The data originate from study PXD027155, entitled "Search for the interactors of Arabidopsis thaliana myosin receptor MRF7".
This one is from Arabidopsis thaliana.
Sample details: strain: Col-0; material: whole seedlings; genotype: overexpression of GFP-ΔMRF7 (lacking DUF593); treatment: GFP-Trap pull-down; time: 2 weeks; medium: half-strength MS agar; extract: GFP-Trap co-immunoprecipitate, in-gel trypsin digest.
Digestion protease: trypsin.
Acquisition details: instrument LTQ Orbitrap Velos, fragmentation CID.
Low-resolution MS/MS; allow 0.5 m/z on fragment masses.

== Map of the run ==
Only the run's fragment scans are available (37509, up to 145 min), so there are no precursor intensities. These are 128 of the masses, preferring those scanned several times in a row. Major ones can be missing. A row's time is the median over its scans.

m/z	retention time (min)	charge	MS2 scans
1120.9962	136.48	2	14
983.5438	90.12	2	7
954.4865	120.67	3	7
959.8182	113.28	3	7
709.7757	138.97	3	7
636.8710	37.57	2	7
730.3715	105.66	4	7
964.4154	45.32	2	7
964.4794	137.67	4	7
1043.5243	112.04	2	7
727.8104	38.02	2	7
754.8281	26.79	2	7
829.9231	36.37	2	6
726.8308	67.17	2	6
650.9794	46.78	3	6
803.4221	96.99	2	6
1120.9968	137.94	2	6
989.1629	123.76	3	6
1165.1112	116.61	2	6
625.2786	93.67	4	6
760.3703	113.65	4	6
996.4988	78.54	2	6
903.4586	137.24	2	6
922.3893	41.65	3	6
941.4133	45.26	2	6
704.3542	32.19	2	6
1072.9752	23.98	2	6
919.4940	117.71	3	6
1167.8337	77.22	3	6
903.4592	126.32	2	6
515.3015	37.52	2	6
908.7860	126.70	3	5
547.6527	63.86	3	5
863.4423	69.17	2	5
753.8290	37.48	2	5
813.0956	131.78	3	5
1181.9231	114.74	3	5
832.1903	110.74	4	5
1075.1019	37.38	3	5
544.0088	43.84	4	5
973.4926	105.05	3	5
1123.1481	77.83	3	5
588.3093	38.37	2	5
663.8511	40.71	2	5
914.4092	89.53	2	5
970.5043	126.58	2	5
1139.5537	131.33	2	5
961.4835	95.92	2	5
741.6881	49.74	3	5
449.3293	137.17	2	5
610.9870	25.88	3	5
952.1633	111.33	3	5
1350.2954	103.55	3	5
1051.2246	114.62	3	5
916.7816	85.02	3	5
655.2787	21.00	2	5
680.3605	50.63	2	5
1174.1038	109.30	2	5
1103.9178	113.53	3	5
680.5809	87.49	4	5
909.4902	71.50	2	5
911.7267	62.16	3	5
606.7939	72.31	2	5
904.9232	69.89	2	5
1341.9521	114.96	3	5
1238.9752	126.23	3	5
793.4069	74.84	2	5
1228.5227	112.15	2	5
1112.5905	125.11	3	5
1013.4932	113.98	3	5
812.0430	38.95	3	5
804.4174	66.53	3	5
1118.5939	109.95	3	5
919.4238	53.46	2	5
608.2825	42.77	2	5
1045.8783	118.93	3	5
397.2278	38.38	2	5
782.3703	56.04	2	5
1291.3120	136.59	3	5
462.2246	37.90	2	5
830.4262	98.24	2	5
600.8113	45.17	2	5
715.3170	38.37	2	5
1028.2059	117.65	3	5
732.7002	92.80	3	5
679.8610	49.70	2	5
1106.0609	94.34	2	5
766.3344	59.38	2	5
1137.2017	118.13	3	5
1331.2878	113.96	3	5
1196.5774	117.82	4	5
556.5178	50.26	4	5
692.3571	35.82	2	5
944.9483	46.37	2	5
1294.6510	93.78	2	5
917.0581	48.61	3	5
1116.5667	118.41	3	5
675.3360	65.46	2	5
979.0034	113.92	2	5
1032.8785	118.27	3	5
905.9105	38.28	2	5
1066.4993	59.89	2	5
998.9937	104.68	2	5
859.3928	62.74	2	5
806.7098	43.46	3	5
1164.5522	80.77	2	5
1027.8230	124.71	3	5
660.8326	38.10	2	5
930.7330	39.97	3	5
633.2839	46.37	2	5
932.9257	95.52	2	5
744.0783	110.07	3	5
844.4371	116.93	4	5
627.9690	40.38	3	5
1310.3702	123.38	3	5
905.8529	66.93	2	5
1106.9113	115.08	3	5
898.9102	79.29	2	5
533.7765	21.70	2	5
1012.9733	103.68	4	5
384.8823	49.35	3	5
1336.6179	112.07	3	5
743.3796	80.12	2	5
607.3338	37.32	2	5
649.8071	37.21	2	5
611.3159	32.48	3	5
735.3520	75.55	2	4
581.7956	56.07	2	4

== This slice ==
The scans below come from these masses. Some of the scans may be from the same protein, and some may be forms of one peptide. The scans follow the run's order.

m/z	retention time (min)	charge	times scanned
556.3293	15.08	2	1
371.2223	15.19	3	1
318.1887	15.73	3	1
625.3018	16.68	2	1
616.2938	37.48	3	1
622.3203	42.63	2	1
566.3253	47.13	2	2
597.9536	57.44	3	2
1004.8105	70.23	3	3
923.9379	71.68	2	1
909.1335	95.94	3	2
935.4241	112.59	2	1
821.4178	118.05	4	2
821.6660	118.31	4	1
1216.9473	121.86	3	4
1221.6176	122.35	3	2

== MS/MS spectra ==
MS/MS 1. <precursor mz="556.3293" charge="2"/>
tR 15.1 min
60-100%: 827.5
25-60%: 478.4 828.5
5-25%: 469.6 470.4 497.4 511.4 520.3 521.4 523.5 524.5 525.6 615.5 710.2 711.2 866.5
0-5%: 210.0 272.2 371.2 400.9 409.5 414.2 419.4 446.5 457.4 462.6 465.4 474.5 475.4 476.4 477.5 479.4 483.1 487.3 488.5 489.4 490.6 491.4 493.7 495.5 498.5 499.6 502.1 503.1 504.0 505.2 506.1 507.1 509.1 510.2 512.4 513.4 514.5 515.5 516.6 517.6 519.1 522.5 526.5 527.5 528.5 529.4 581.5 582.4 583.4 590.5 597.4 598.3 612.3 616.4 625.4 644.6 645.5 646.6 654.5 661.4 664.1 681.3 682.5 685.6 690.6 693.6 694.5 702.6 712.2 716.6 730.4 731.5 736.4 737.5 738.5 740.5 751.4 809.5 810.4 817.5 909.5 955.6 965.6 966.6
Proposed peptides:
1) GVKPDQQLVK [99%]
Fragment matches: y_8-H2O++ or y_4-H2O+ (469.6), y_8++ (478.4), y_4+ (487.3), y_5+ (615.5), y_5+ M+1 (616.4), b_6+ (625.4), y_6+ (730.4), y_6+ M+1 (731.5), y_7+ (827.5), y_7+ M+1 (828.5), b_8+ (866.5), y_8+ (955.6), b_9+ (965.6), b_9+ M+1 (966.6)

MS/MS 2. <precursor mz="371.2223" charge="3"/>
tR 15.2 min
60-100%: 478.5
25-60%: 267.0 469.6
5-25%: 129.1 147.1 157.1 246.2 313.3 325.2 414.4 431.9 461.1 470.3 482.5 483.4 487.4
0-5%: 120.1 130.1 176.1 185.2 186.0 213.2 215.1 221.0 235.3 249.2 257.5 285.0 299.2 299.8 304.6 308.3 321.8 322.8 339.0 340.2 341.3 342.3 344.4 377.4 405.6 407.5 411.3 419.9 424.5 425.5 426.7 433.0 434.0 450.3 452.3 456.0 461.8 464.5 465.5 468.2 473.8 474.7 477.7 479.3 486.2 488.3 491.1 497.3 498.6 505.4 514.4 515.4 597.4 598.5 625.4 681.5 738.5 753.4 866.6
The same neutral mass as scan 1, at another charge and at about the same time. The peaks in common include that scan's b_6+, y_4+ and y_8++.
Proposed peptides:
1) GVKPDQQLVK [99%]
Fragment matches: a_2+ or y_1-H2O+ (129.1), y_1+ (147.1), b_2+ (157.1), y_2+ (246.2), b_3-H2O+ (267.0), b_3+ (285.0), y_3-H2O+ (341.3), y_7++ (414.4), b_8++ (434.0), y_4-NH3+ (470.3), y_8++ (478.5), y_4+ (487.4), y_4+ M+1 (488.3), b_5+ (497.3), b_6+ (625.4)

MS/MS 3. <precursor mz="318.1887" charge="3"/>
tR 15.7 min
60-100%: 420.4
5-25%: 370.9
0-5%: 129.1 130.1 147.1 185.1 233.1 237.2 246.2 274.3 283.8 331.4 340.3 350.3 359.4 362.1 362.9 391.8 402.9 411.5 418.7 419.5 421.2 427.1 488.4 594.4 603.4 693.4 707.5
Proposed peptides:
1) IVHDELVK [99%]
Fragment matches: b_4++ (233.1), y_2+ (246.2), y_3+ (359.4), y_6++ (370.9), y_7-H2O++ (411.5), y_7++ (420.4), y_4+ (488.4), b_5+ (594.4), y_5+ (603.4)

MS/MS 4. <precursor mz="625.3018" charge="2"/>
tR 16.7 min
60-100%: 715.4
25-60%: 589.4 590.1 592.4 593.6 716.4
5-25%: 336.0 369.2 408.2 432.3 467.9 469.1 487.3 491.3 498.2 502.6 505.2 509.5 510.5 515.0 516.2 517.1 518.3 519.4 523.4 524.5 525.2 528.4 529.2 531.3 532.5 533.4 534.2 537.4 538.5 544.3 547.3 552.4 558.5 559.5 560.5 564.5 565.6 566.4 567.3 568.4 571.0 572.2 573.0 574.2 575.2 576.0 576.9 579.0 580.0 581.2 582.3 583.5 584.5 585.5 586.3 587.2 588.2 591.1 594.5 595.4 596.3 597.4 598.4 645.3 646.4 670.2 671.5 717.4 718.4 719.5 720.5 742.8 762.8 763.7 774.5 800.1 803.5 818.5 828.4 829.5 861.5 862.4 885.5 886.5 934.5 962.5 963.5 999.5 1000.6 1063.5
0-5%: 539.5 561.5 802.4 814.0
Proposed peptides:
1) TGETSENVEVGK [90%]
Fragment matches: y_4+ (432.3), y_5+ (531.3), b_6-H2O+ (587.2), y_6+ (645.3), y_7+ (774.5), b_8+ (818.5), y_8+ (861.5), y_8+ M+1 (862.4), y_9+ (962.5), y_9+ M+1 (963.5)

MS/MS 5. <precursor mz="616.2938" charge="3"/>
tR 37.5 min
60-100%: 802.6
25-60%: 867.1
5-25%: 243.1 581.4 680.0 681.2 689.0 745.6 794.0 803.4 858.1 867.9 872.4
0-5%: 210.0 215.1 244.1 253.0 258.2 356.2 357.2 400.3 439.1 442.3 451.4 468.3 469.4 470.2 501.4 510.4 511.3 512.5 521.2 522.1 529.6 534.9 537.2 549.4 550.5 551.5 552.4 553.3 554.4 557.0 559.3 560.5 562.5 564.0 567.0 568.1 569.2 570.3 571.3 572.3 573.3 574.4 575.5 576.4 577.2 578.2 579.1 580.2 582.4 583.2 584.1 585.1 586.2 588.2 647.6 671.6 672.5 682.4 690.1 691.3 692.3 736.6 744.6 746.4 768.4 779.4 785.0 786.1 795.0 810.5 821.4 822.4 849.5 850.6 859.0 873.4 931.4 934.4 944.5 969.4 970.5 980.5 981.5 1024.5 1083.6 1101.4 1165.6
Proposed peptides:
1) IENLQSHDNNEIYEK as its M+1 isotope [90%]
2) IGSLVDC(cam)QSSNDPEGLR [5%]
More than one sequence is compatible with the scan.
Fragment matches, taking the likeliest candidate: a_2+ (215.1), b_2+ (243.1), b_3+ (357.2), y_3+ (439.1), y_4+ (552.4), b_5-H2O+ (580.2), y_11-H2O++ or y_11-NH3++ (680.0), y_11++ (689.0), y_12++ (745.6), y_13++ (802.6), y_14-H2O++ or y_14-NH3++ (858.1), y_14++ (867.1)

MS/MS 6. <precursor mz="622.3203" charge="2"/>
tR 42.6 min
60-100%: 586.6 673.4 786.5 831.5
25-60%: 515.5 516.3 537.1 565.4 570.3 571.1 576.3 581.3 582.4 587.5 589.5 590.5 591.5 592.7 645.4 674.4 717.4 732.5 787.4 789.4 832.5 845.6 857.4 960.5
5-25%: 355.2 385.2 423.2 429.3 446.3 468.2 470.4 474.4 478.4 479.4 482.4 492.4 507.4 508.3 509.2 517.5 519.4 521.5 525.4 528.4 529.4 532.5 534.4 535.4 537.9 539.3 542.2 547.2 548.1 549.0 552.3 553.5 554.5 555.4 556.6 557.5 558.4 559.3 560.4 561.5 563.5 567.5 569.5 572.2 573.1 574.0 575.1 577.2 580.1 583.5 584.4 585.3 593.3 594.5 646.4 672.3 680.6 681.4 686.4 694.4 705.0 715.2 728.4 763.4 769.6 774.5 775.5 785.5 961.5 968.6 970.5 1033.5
Proposed peptides:
1) GLIEGEEGNAVR [90%]
Fragment matches: a_4+ (385.2), b_5+ (470.4), y_5+ (516.3), y_5+ M+1 (517.5), b_6-H2O+ (581.3), y_6+ (645.4), y_6+ M+1 (646.4), b_7+ (728.4), y_7+ (774.5), b_8+ (785.5), y_8+ (831.5), y_8+ M+1 (832.5), y_9+ (960.5), y_9+ M+1 (961.5), b_10+ (970.5)

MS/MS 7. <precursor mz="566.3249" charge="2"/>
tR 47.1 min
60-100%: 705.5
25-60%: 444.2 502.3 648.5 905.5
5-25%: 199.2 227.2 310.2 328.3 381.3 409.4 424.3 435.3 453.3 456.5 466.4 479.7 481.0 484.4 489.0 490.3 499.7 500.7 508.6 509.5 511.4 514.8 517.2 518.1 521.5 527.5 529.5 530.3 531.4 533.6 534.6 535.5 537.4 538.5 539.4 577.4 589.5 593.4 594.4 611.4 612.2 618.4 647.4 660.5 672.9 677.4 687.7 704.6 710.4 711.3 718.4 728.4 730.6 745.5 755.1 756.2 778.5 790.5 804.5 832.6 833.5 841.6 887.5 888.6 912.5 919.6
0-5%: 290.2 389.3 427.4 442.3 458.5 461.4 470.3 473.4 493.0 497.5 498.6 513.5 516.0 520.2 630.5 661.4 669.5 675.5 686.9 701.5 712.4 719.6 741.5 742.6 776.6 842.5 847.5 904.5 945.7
Proposed peptides:
1) ILTVGASTVDR [99%]
Fragment matches: a_2+ (199.2), b_2+ (227.2), y_2+ (290.2), b_3-H2O+ (310.2), b_3+ (328.3), y_3+ (389.3), b_4-H2O+ (409.4), b_4+ (427.4), y_9-H2O++ (444.2), y_9++ (453.3), b_5-H2O+ (466.4), b_5+ (484.4), y_4+ (490.3), b_6-H2O+ (537.4), y_5+ (577.4), y_6-H2O+ (630.5), y_6+ (648.5), y_7+ (705.5), y_8+ (804.5), y_9-H2O+ (887.5), y_9+ (905.5)

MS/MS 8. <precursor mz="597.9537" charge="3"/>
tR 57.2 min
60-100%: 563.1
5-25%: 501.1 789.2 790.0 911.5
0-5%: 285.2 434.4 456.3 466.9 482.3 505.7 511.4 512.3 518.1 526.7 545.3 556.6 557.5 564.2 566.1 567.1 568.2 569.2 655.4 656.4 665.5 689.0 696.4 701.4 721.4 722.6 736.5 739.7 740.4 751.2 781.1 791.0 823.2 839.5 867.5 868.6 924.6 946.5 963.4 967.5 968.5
Proposed peptides:
1) FSGGYGLGQDLSFGVC(cam)K [90%]
Fragment matches: b_6++ (285.2), b_9++ (434.4), y_14++ (751.2), b_9+ (867.5), b_9+ M+1 (868.6)

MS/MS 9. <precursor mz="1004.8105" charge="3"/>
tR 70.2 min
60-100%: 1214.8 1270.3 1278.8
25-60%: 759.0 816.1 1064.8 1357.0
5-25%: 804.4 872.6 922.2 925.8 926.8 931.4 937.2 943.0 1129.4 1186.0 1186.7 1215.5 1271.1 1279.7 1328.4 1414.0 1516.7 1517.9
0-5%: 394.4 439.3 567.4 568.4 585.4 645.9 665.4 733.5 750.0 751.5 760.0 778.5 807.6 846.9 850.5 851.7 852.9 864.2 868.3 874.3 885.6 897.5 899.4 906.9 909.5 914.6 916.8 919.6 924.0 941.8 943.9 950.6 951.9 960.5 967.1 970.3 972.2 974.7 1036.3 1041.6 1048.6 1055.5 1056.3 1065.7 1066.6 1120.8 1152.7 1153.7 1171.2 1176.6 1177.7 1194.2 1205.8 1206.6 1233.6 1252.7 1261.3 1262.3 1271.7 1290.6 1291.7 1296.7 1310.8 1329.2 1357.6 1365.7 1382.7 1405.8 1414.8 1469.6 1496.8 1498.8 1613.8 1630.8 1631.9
Proposed peptides:
1) SVNGVQGNEGVEVINPEGGKEDAEEEAQK [99%]
Fragment matches: y_14++ (759.0), y_7+ (804.4), y_15++ (816.1), y_16++ (872.6), b_9+ (885.6), y_17++ (922.2), y_27+++ (943.0), b_11+ (1041.6), y_9+ (1048.6), y_20++ (1064.8), y_21++ (1129.4), y_10+ (1176.6), y_10+ M+1 (1177.7), y_22++ (1186.0), y_23++ (1214.8), y_11-H2O+ (1215.5), y_11+ (1233.6), y_24++ (1278.8), y_12+ (1290.6), y_12+ M+1 (1291.7), y_25++ (1328.4), y_26++ (1357.0), b_14+ (1382.7), y_27++ (1414.0), b_15+ (1496.8), y_14+ (1516.7), y_14+ M+1 (1517.9), y_15+ (1630.8), y_15+ M+1 (1631.9)

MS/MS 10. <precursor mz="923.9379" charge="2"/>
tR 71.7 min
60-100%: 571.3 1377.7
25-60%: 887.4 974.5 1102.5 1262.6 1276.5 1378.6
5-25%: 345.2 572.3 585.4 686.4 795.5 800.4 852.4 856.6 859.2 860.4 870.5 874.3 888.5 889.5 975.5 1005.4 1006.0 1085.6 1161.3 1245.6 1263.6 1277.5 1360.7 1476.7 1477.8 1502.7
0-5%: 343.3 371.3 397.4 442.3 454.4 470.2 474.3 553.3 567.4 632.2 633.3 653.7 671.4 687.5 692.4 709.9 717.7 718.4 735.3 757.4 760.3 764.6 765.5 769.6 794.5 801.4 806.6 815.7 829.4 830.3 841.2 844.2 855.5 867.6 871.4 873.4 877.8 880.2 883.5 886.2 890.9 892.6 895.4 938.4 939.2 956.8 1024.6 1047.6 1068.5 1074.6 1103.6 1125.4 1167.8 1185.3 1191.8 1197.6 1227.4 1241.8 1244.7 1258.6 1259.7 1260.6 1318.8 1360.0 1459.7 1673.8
Proposed peptides:
1) IGSLVDC(cam)QSSNDPEGLR [99%]
Fragment matches: a_4+ (343.3), y_3+ (345.2), b_4+ (371.3), a_5+ (442.3), b_5+ (470.2), y_4+ (474.3), y_5-H2O+ (553.3), b_6-H2O+ (567.4), y_5+ (571.3), y_5+ M+1 (572.3), b_6+ (585.4), y_6+ (686.4), y_6+ M+1 (687.5), y_7+ (800.4), y_7+ M+1 (801.4), b_8-H2O+ (855.5), y_8-NH3+ (870.5), b_8+ (873.4), y_8+ (887.4), y_8+ M+1 (888.5), y_9+ (974.5), y_9+ M+1 (975.5), b_10+ (1047.6), y_10-NH3+ (1085.6), y_10+ (1102.5), y_10+ M+1 (1103.6), y_11-NH3+ (1245.6), b_12-H2O+ (1258.6), y_11+ (1262.6), y_11+ M+1 (1263.6), b_12+ (1276.5), b_12+ M+1 (1277.5), y_12+ (1377.7), y_12+ M+1 (1378.6), y_13+ (1476.7), y_13+ M+1 (1477.8), b_14+ (1502.7)

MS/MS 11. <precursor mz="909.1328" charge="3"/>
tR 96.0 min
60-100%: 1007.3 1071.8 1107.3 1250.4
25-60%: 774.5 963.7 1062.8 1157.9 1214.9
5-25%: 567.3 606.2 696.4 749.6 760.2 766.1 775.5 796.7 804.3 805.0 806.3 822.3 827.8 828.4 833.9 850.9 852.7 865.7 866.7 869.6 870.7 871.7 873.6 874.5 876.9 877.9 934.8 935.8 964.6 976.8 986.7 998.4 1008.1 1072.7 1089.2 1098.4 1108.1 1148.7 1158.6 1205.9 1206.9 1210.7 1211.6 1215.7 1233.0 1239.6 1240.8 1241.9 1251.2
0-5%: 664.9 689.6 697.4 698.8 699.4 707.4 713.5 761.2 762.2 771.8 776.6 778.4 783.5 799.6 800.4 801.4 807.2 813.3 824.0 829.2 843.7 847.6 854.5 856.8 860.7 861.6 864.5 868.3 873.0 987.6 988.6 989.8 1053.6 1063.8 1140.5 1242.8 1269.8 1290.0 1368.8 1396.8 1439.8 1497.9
Proposed peptides:
1) ILANTAESGEELTADSHLVPATMVGAK [99%]
Fragment matches: b_6-NH3+ (567.3), b_7-NH3+ (696.4), b_7-NH3+ M+1 (697.4), b_7+ (713.5), y_15++ or b_15-H2O++ (749.6), y_8+ (774.5), y_8+ M+1 (775.5), b_8+ (800.4), y_16++ (806.3), y_17++ or b_17++ (870.7), y_9+ (873.6), y_9+ M+1 (874.5), y_19++ (963.7), y_10+ (986.7), y_10+ M+1 (987.6), y_20++ (1007.3), y_21++ (1071.8), y_22++ (1107.3), y_23-H2O++ (1148.7), y_23++ (1157.9), y_12+ (1210.7), y_24++ (1214.9), y_25++ (1250.4), y_14+ (1396.8)

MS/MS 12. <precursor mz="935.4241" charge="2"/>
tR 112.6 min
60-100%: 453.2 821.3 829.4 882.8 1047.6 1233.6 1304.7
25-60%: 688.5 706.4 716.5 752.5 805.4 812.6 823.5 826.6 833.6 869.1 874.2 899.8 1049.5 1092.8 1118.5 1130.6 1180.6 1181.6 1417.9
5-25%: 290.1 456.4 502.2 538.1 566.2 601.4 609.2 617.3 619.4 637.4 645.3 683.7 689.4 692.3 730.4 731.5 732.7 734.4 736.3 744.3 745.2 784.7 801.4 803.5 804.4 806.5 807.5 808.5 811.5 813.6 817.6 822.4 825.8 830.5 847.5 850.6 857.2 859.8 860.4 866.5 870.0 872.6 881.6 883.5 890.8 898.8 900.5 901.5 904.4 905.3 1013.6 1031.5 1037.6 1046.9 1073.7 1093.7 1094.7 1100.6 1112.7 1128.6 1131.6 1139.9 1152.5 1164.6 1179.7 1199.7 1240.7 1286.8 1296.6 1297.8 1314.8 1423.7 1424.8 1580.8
Proposed peptides:
1) C(cam)EYLADAIIDSYHNVS [99%]
Fragment matches: b_2+ (290.1), b_3+ (453.2), y_4+ (456.4), b_4+ (566.2), y_5-H2O+ (601.4), y_11++ (617.3), y_5+ or b_5-H2O+ (619.4), b_5+ (637.4), y_6+ (706.4), b_6-H2O+ (734.4), b_6+ (752.5), b_7-H2O+ (805.4), b_7-H2O+ M+1 (806.5), y_7+ (821.3), y_7+ M+1 (822.4), b_7+ (823.5), b_14++ (833.6), b_9-H2O+ (1031.5), y_9+ (1047.6), b_9+ (1049.5), y_10-H2O+ (1100.6), y_10+ (1118.5), b_10+ (1164.6), y_11+ (1233.6), y_12+ (1304.7), y_13+ (1417.9), y_14+ (1580.8)

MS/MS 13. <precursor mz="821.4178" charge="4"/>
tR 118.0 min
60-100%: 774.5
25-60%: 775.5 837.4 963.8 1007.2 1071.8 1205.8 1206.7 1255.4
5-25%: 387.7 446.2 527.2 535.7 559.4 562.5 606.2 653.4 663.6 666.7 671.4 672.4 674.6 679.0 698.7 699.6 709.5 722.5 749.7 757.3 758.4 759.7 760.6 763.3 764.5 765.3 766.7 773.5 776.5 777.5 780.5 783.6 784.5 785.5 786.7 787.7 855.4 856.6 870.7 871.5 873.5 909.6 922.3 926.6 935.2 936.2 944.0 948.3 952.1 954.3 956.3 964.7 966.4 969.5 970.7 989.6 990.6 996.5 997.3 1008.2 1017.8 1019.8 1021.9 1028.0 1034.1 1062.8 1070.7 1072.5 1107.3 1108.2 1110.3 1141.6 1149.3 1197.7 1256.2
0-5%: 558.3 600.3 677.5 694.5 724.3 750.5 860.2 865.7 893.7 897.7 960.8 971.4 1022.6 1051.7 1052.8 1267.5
Compared with scan 11, the neutral mass is about 557.27 Da heavier. Recurring here: that scan's y_8+, y_9+, y_19++, y_20++, y_21++ and y_22++.
Proposed peptides:
1) LAGGAGMILANTAESGEELTADSHLVPATMVGAK [99%]
Fragment matches: y_8++ (387.7), b_7+ (558.3), b_8+ (671.4), b_8+ M+1 (672.4), y_7+ (677.5), y_15++ (749.7), y_8+ (774.5), y_8+ M+1 (775.5), b_9+ (784.5), b_10+ (855.4), y_17++ (870.7), y_9+ (873.5), y_18++ or b_20-H2O++ (935.2), y_19++ (963.8), b_21-H2O++ (970.7), y_20++ (1007.2), b_12+ (1070.7), y_21++ (1071.8), y_22++ (1107.3), b_13+ (1141.6), b_25++ (1205.8), b_26++ (1255.4)

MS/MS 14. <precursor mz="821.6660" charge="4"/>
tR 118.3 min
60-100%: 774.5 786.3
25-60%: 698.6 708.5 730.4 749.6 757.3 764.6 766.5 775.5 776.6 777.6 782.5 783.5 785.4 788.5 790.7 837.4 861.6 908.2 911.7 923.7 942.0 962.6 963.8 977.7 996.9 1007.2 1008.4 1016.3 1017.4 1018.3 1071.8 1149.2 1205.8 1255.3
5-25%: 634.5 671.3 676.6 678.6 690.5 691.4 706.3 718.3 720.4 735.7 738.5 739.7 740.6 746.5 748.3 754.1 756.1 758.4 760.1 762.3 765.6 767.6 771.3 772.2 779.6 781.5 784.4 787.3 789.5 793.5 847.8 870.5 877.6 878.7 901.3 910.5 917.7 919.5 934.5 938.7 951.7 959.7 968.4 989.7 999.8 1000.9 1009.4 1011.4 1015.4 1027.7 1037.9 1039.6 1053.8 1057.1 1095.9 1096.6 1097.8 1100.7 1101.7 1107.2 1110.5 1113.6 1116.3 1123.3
Proposed peptides:
1) LAGGAGMILANTAESGEELTADSHLVPATMVGAK as its M+1 isotope [35%]
2) LAGGAGMILAN(deam)TAESGEELTADSHLVPATMVGAK [25%]
3) anything else [40%]
Either deamidation, or the instrument picked a heavier isotope.
Fragment matches, taking the likeliest candidate: b_8+ (671.3), y_8+ (774.5), y_8+ M+1 (775.5), y_17++ (870.5), y_19++ (963.8), y_20++ (1007.2), y_21++ (1071.8), y_22++ (1107.2), b_25++ (1205.8), b_26++ (1255.3)

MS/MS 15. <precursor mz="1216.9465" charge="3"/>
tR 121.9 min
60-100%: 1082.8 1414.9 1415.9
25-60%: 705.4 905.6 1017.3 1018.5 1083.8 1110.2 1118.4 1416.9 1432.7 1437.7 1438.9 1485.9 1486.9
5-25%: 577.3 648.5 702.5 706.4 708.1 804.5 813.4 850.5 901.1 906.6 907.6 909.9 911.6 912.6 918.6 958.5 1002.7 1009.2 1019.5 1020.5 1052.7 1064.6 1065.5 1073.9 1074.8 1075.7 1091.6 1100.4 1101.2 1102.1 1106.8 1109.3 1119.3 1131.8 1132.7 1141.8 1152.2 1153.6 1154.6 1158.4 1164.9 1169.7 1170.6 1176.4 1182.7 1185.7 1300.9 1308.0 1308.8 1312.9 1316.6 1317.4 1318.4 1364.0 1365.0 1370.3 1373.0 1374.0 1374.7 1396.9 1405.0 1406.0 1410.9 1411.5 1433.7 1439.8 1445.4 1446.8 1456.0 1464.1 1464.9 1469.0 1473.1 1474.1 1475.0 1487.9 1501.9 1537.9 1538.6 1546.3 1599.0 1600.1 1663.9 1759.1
Against scan 7, the neutral mass is about 2517.18 Da heavier. Shared peaks include that scan's y_5+, y_6+, y_7+, y_8+ and y_9+.
Proposed peptides:
1) HGIVVSC(cam)SAGNSGPNPETATNIAPWILTVGASTVDR [99%]
Fragment matches: y_5+ (577.3), y_6+ (648.5), y_7+ (705.4), y_7+ M+1 (706.4), y_13++ (708.1), y_8+ (804.5), y_9+ (905.6), y_9+ M+1 (906.6), b_9+ (911.6), b_9+ M+1 (912.6), b_19++ (918.6), b_21-H2O++ (1017.3), y_10+ (1018.5), y_10+ M+1 (1019.5), b_11-H2O+ (1064.6), b_11-NH3+ (1065.5), b_22++ (1082.8), y_21++ (1106.8), b_23++ (1118.4), y_11+ (1131.8), y_11+ M+1 (1132.7), b_12+ (1169.7), b_12+ M+1 (1170.6), b_26++ (1316.6), b_27++ (1373.0), y_13+ (1414.9), y_13+ M+1 (1415.9), b_15+ (1437.7), b_29++ (1473.1), y_14+ (1485.9), y_14+ M+1 (1486.9), y_15+ (1599.0), y_15+ M+1 (1600.1), b_17+ (1663.9)

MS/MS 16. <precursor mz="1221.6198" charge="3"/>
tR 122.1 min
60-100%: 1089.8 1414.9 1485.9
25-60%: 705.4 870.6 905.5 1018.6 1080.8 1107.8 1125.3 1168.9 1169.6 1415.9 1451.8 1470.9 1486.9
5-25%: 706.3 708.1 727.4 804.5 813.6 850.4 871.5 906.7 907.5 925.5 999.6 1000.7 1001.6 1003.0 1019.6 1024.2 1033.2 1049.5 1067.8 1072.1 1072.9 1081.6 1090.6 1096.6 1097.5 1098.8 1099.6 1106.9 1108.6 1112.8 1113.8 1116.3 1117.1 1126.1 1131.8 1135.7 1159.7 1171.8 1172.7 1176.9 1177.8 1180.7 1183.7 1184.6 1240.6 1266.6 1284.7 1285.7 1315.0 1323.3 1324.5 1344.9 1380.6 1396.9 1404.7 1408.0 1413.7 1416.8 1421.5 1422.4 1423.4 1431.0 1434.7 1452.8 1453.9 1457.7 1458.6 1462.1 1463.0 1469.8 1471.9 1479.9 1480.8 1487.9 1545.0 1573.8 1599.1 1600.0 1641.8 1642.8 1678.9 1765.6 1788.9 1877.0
Proposed peptides:
1) HGIVVSC(pam)SAGNSGPNPETATNIAPWILTVGASTVDR [30%]
2) anything else [70%]
Fragment matches: y_7+ (705.4), y_7+ M+1 (706.3), y_13++ (708.1), y_8+ (804.5), y_9+ (905.5), y_9+ M+1 (906.7), b_9+ (925.5), y_10+ (1018.6), y_10+ M+1 (1019.6), b_21++ (1033.2), b_22-H2O++ (1080.8), b_22++ (1089.8), b_11+ (1096.6), y_21++ (1106.9), b_23-H2O++ (1116.3), b_23++ (1125.3), y_11+ (1131.8), b_12+ (1183.7), b_12+ M+1 (1184.6), b_13+ (1240.6), b_25++ (1266.6), b_26++ (1323.3), y_13+ (1414.9), y_13+ M+1 (1415.9), b_15-NH3+ (1434.7), b_15+ (1451.8), b_15+ M+1 (1452.8), b_29-H2O++ (1470.9), b_29++ (1479.9), y_14+ (1485.9), y_14+ M+1 (1486.9), y_15+ (1599.1), y_15+ M+1 (1600.0)

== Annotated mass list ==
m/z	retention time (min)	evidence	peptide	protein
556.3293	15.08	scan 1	GVKPDQQLVK	FFC
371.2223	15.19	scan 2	GVKPDQQLVK	FFC
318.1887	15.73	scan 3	IVHDELVK	FFC
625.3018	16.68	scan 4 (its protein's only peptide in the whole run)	TGETSENVEVGK	Mge1 (rests on one peptide)
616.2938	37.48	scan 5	IENLQSHDNNEIYEK as its M+1 isotope	-
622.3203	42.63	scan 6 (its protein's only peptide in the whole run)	GLIEGEEGNAVR	UGT72B3 (rests on one peptide)
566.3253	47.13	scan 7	ILTVGASTVDR	SBT1.4
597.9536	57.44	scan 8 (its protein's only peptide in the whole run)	FSGGYGLGQDLSFGVC(cam)K	ETR2 (rests on one peptide)
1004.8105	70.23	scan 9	SVNGVQGNEGVEVINPEGGKEDAEEEAQK	ORP3C
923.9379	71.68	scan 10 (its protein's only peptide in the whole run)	IGSLVDC(cam)QSSNDPEGLR	hypothetical protein (A0A7G2DQM9) (rests on one peptide)
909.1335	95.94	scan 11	ILANTAESGEELTADSHLVPATMVGAK	SBT1.4
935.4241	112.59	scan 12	C(cam)EYLADAIIDSYHNVS	ASP5
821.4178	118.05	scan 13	LAGGAGMILANTAESGEELTADSHLVPATMVGAK	SBT1.4
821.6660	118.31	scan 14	LAGGAGMILANTAESGEELTADSHLVPATMVGAK as its M+1 isotope (only a guess)	SBT1.4, if the peptide is right
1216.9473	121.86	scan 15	HGIVVSC(cam)SAGNSGPNPETATNIAPWILTVGASTVDR	SBT1.4
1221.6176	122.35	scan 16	HGIVVSC(pam)SAGNSGPNPETATNIAPWILTVGASTVDR (only a guess)	SBT1.4, if the peptide is right

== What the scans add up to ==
- Scans 1, 2 and 3: 2 peptides of Signal recognition particle subunit SRP54, chloroplastic (FFC, P37107). These scans cover residues 143-160 of its 564 residues.
- Scans 7, 11, 13 and 15: 4 peptides of Subtilisin-like protease SBT1.4 (SBT1.4, Q9LVJ1). These scans cover residues 311-346 and 422-455 of its 777 residues. Scans 14 and 16 may belong here too.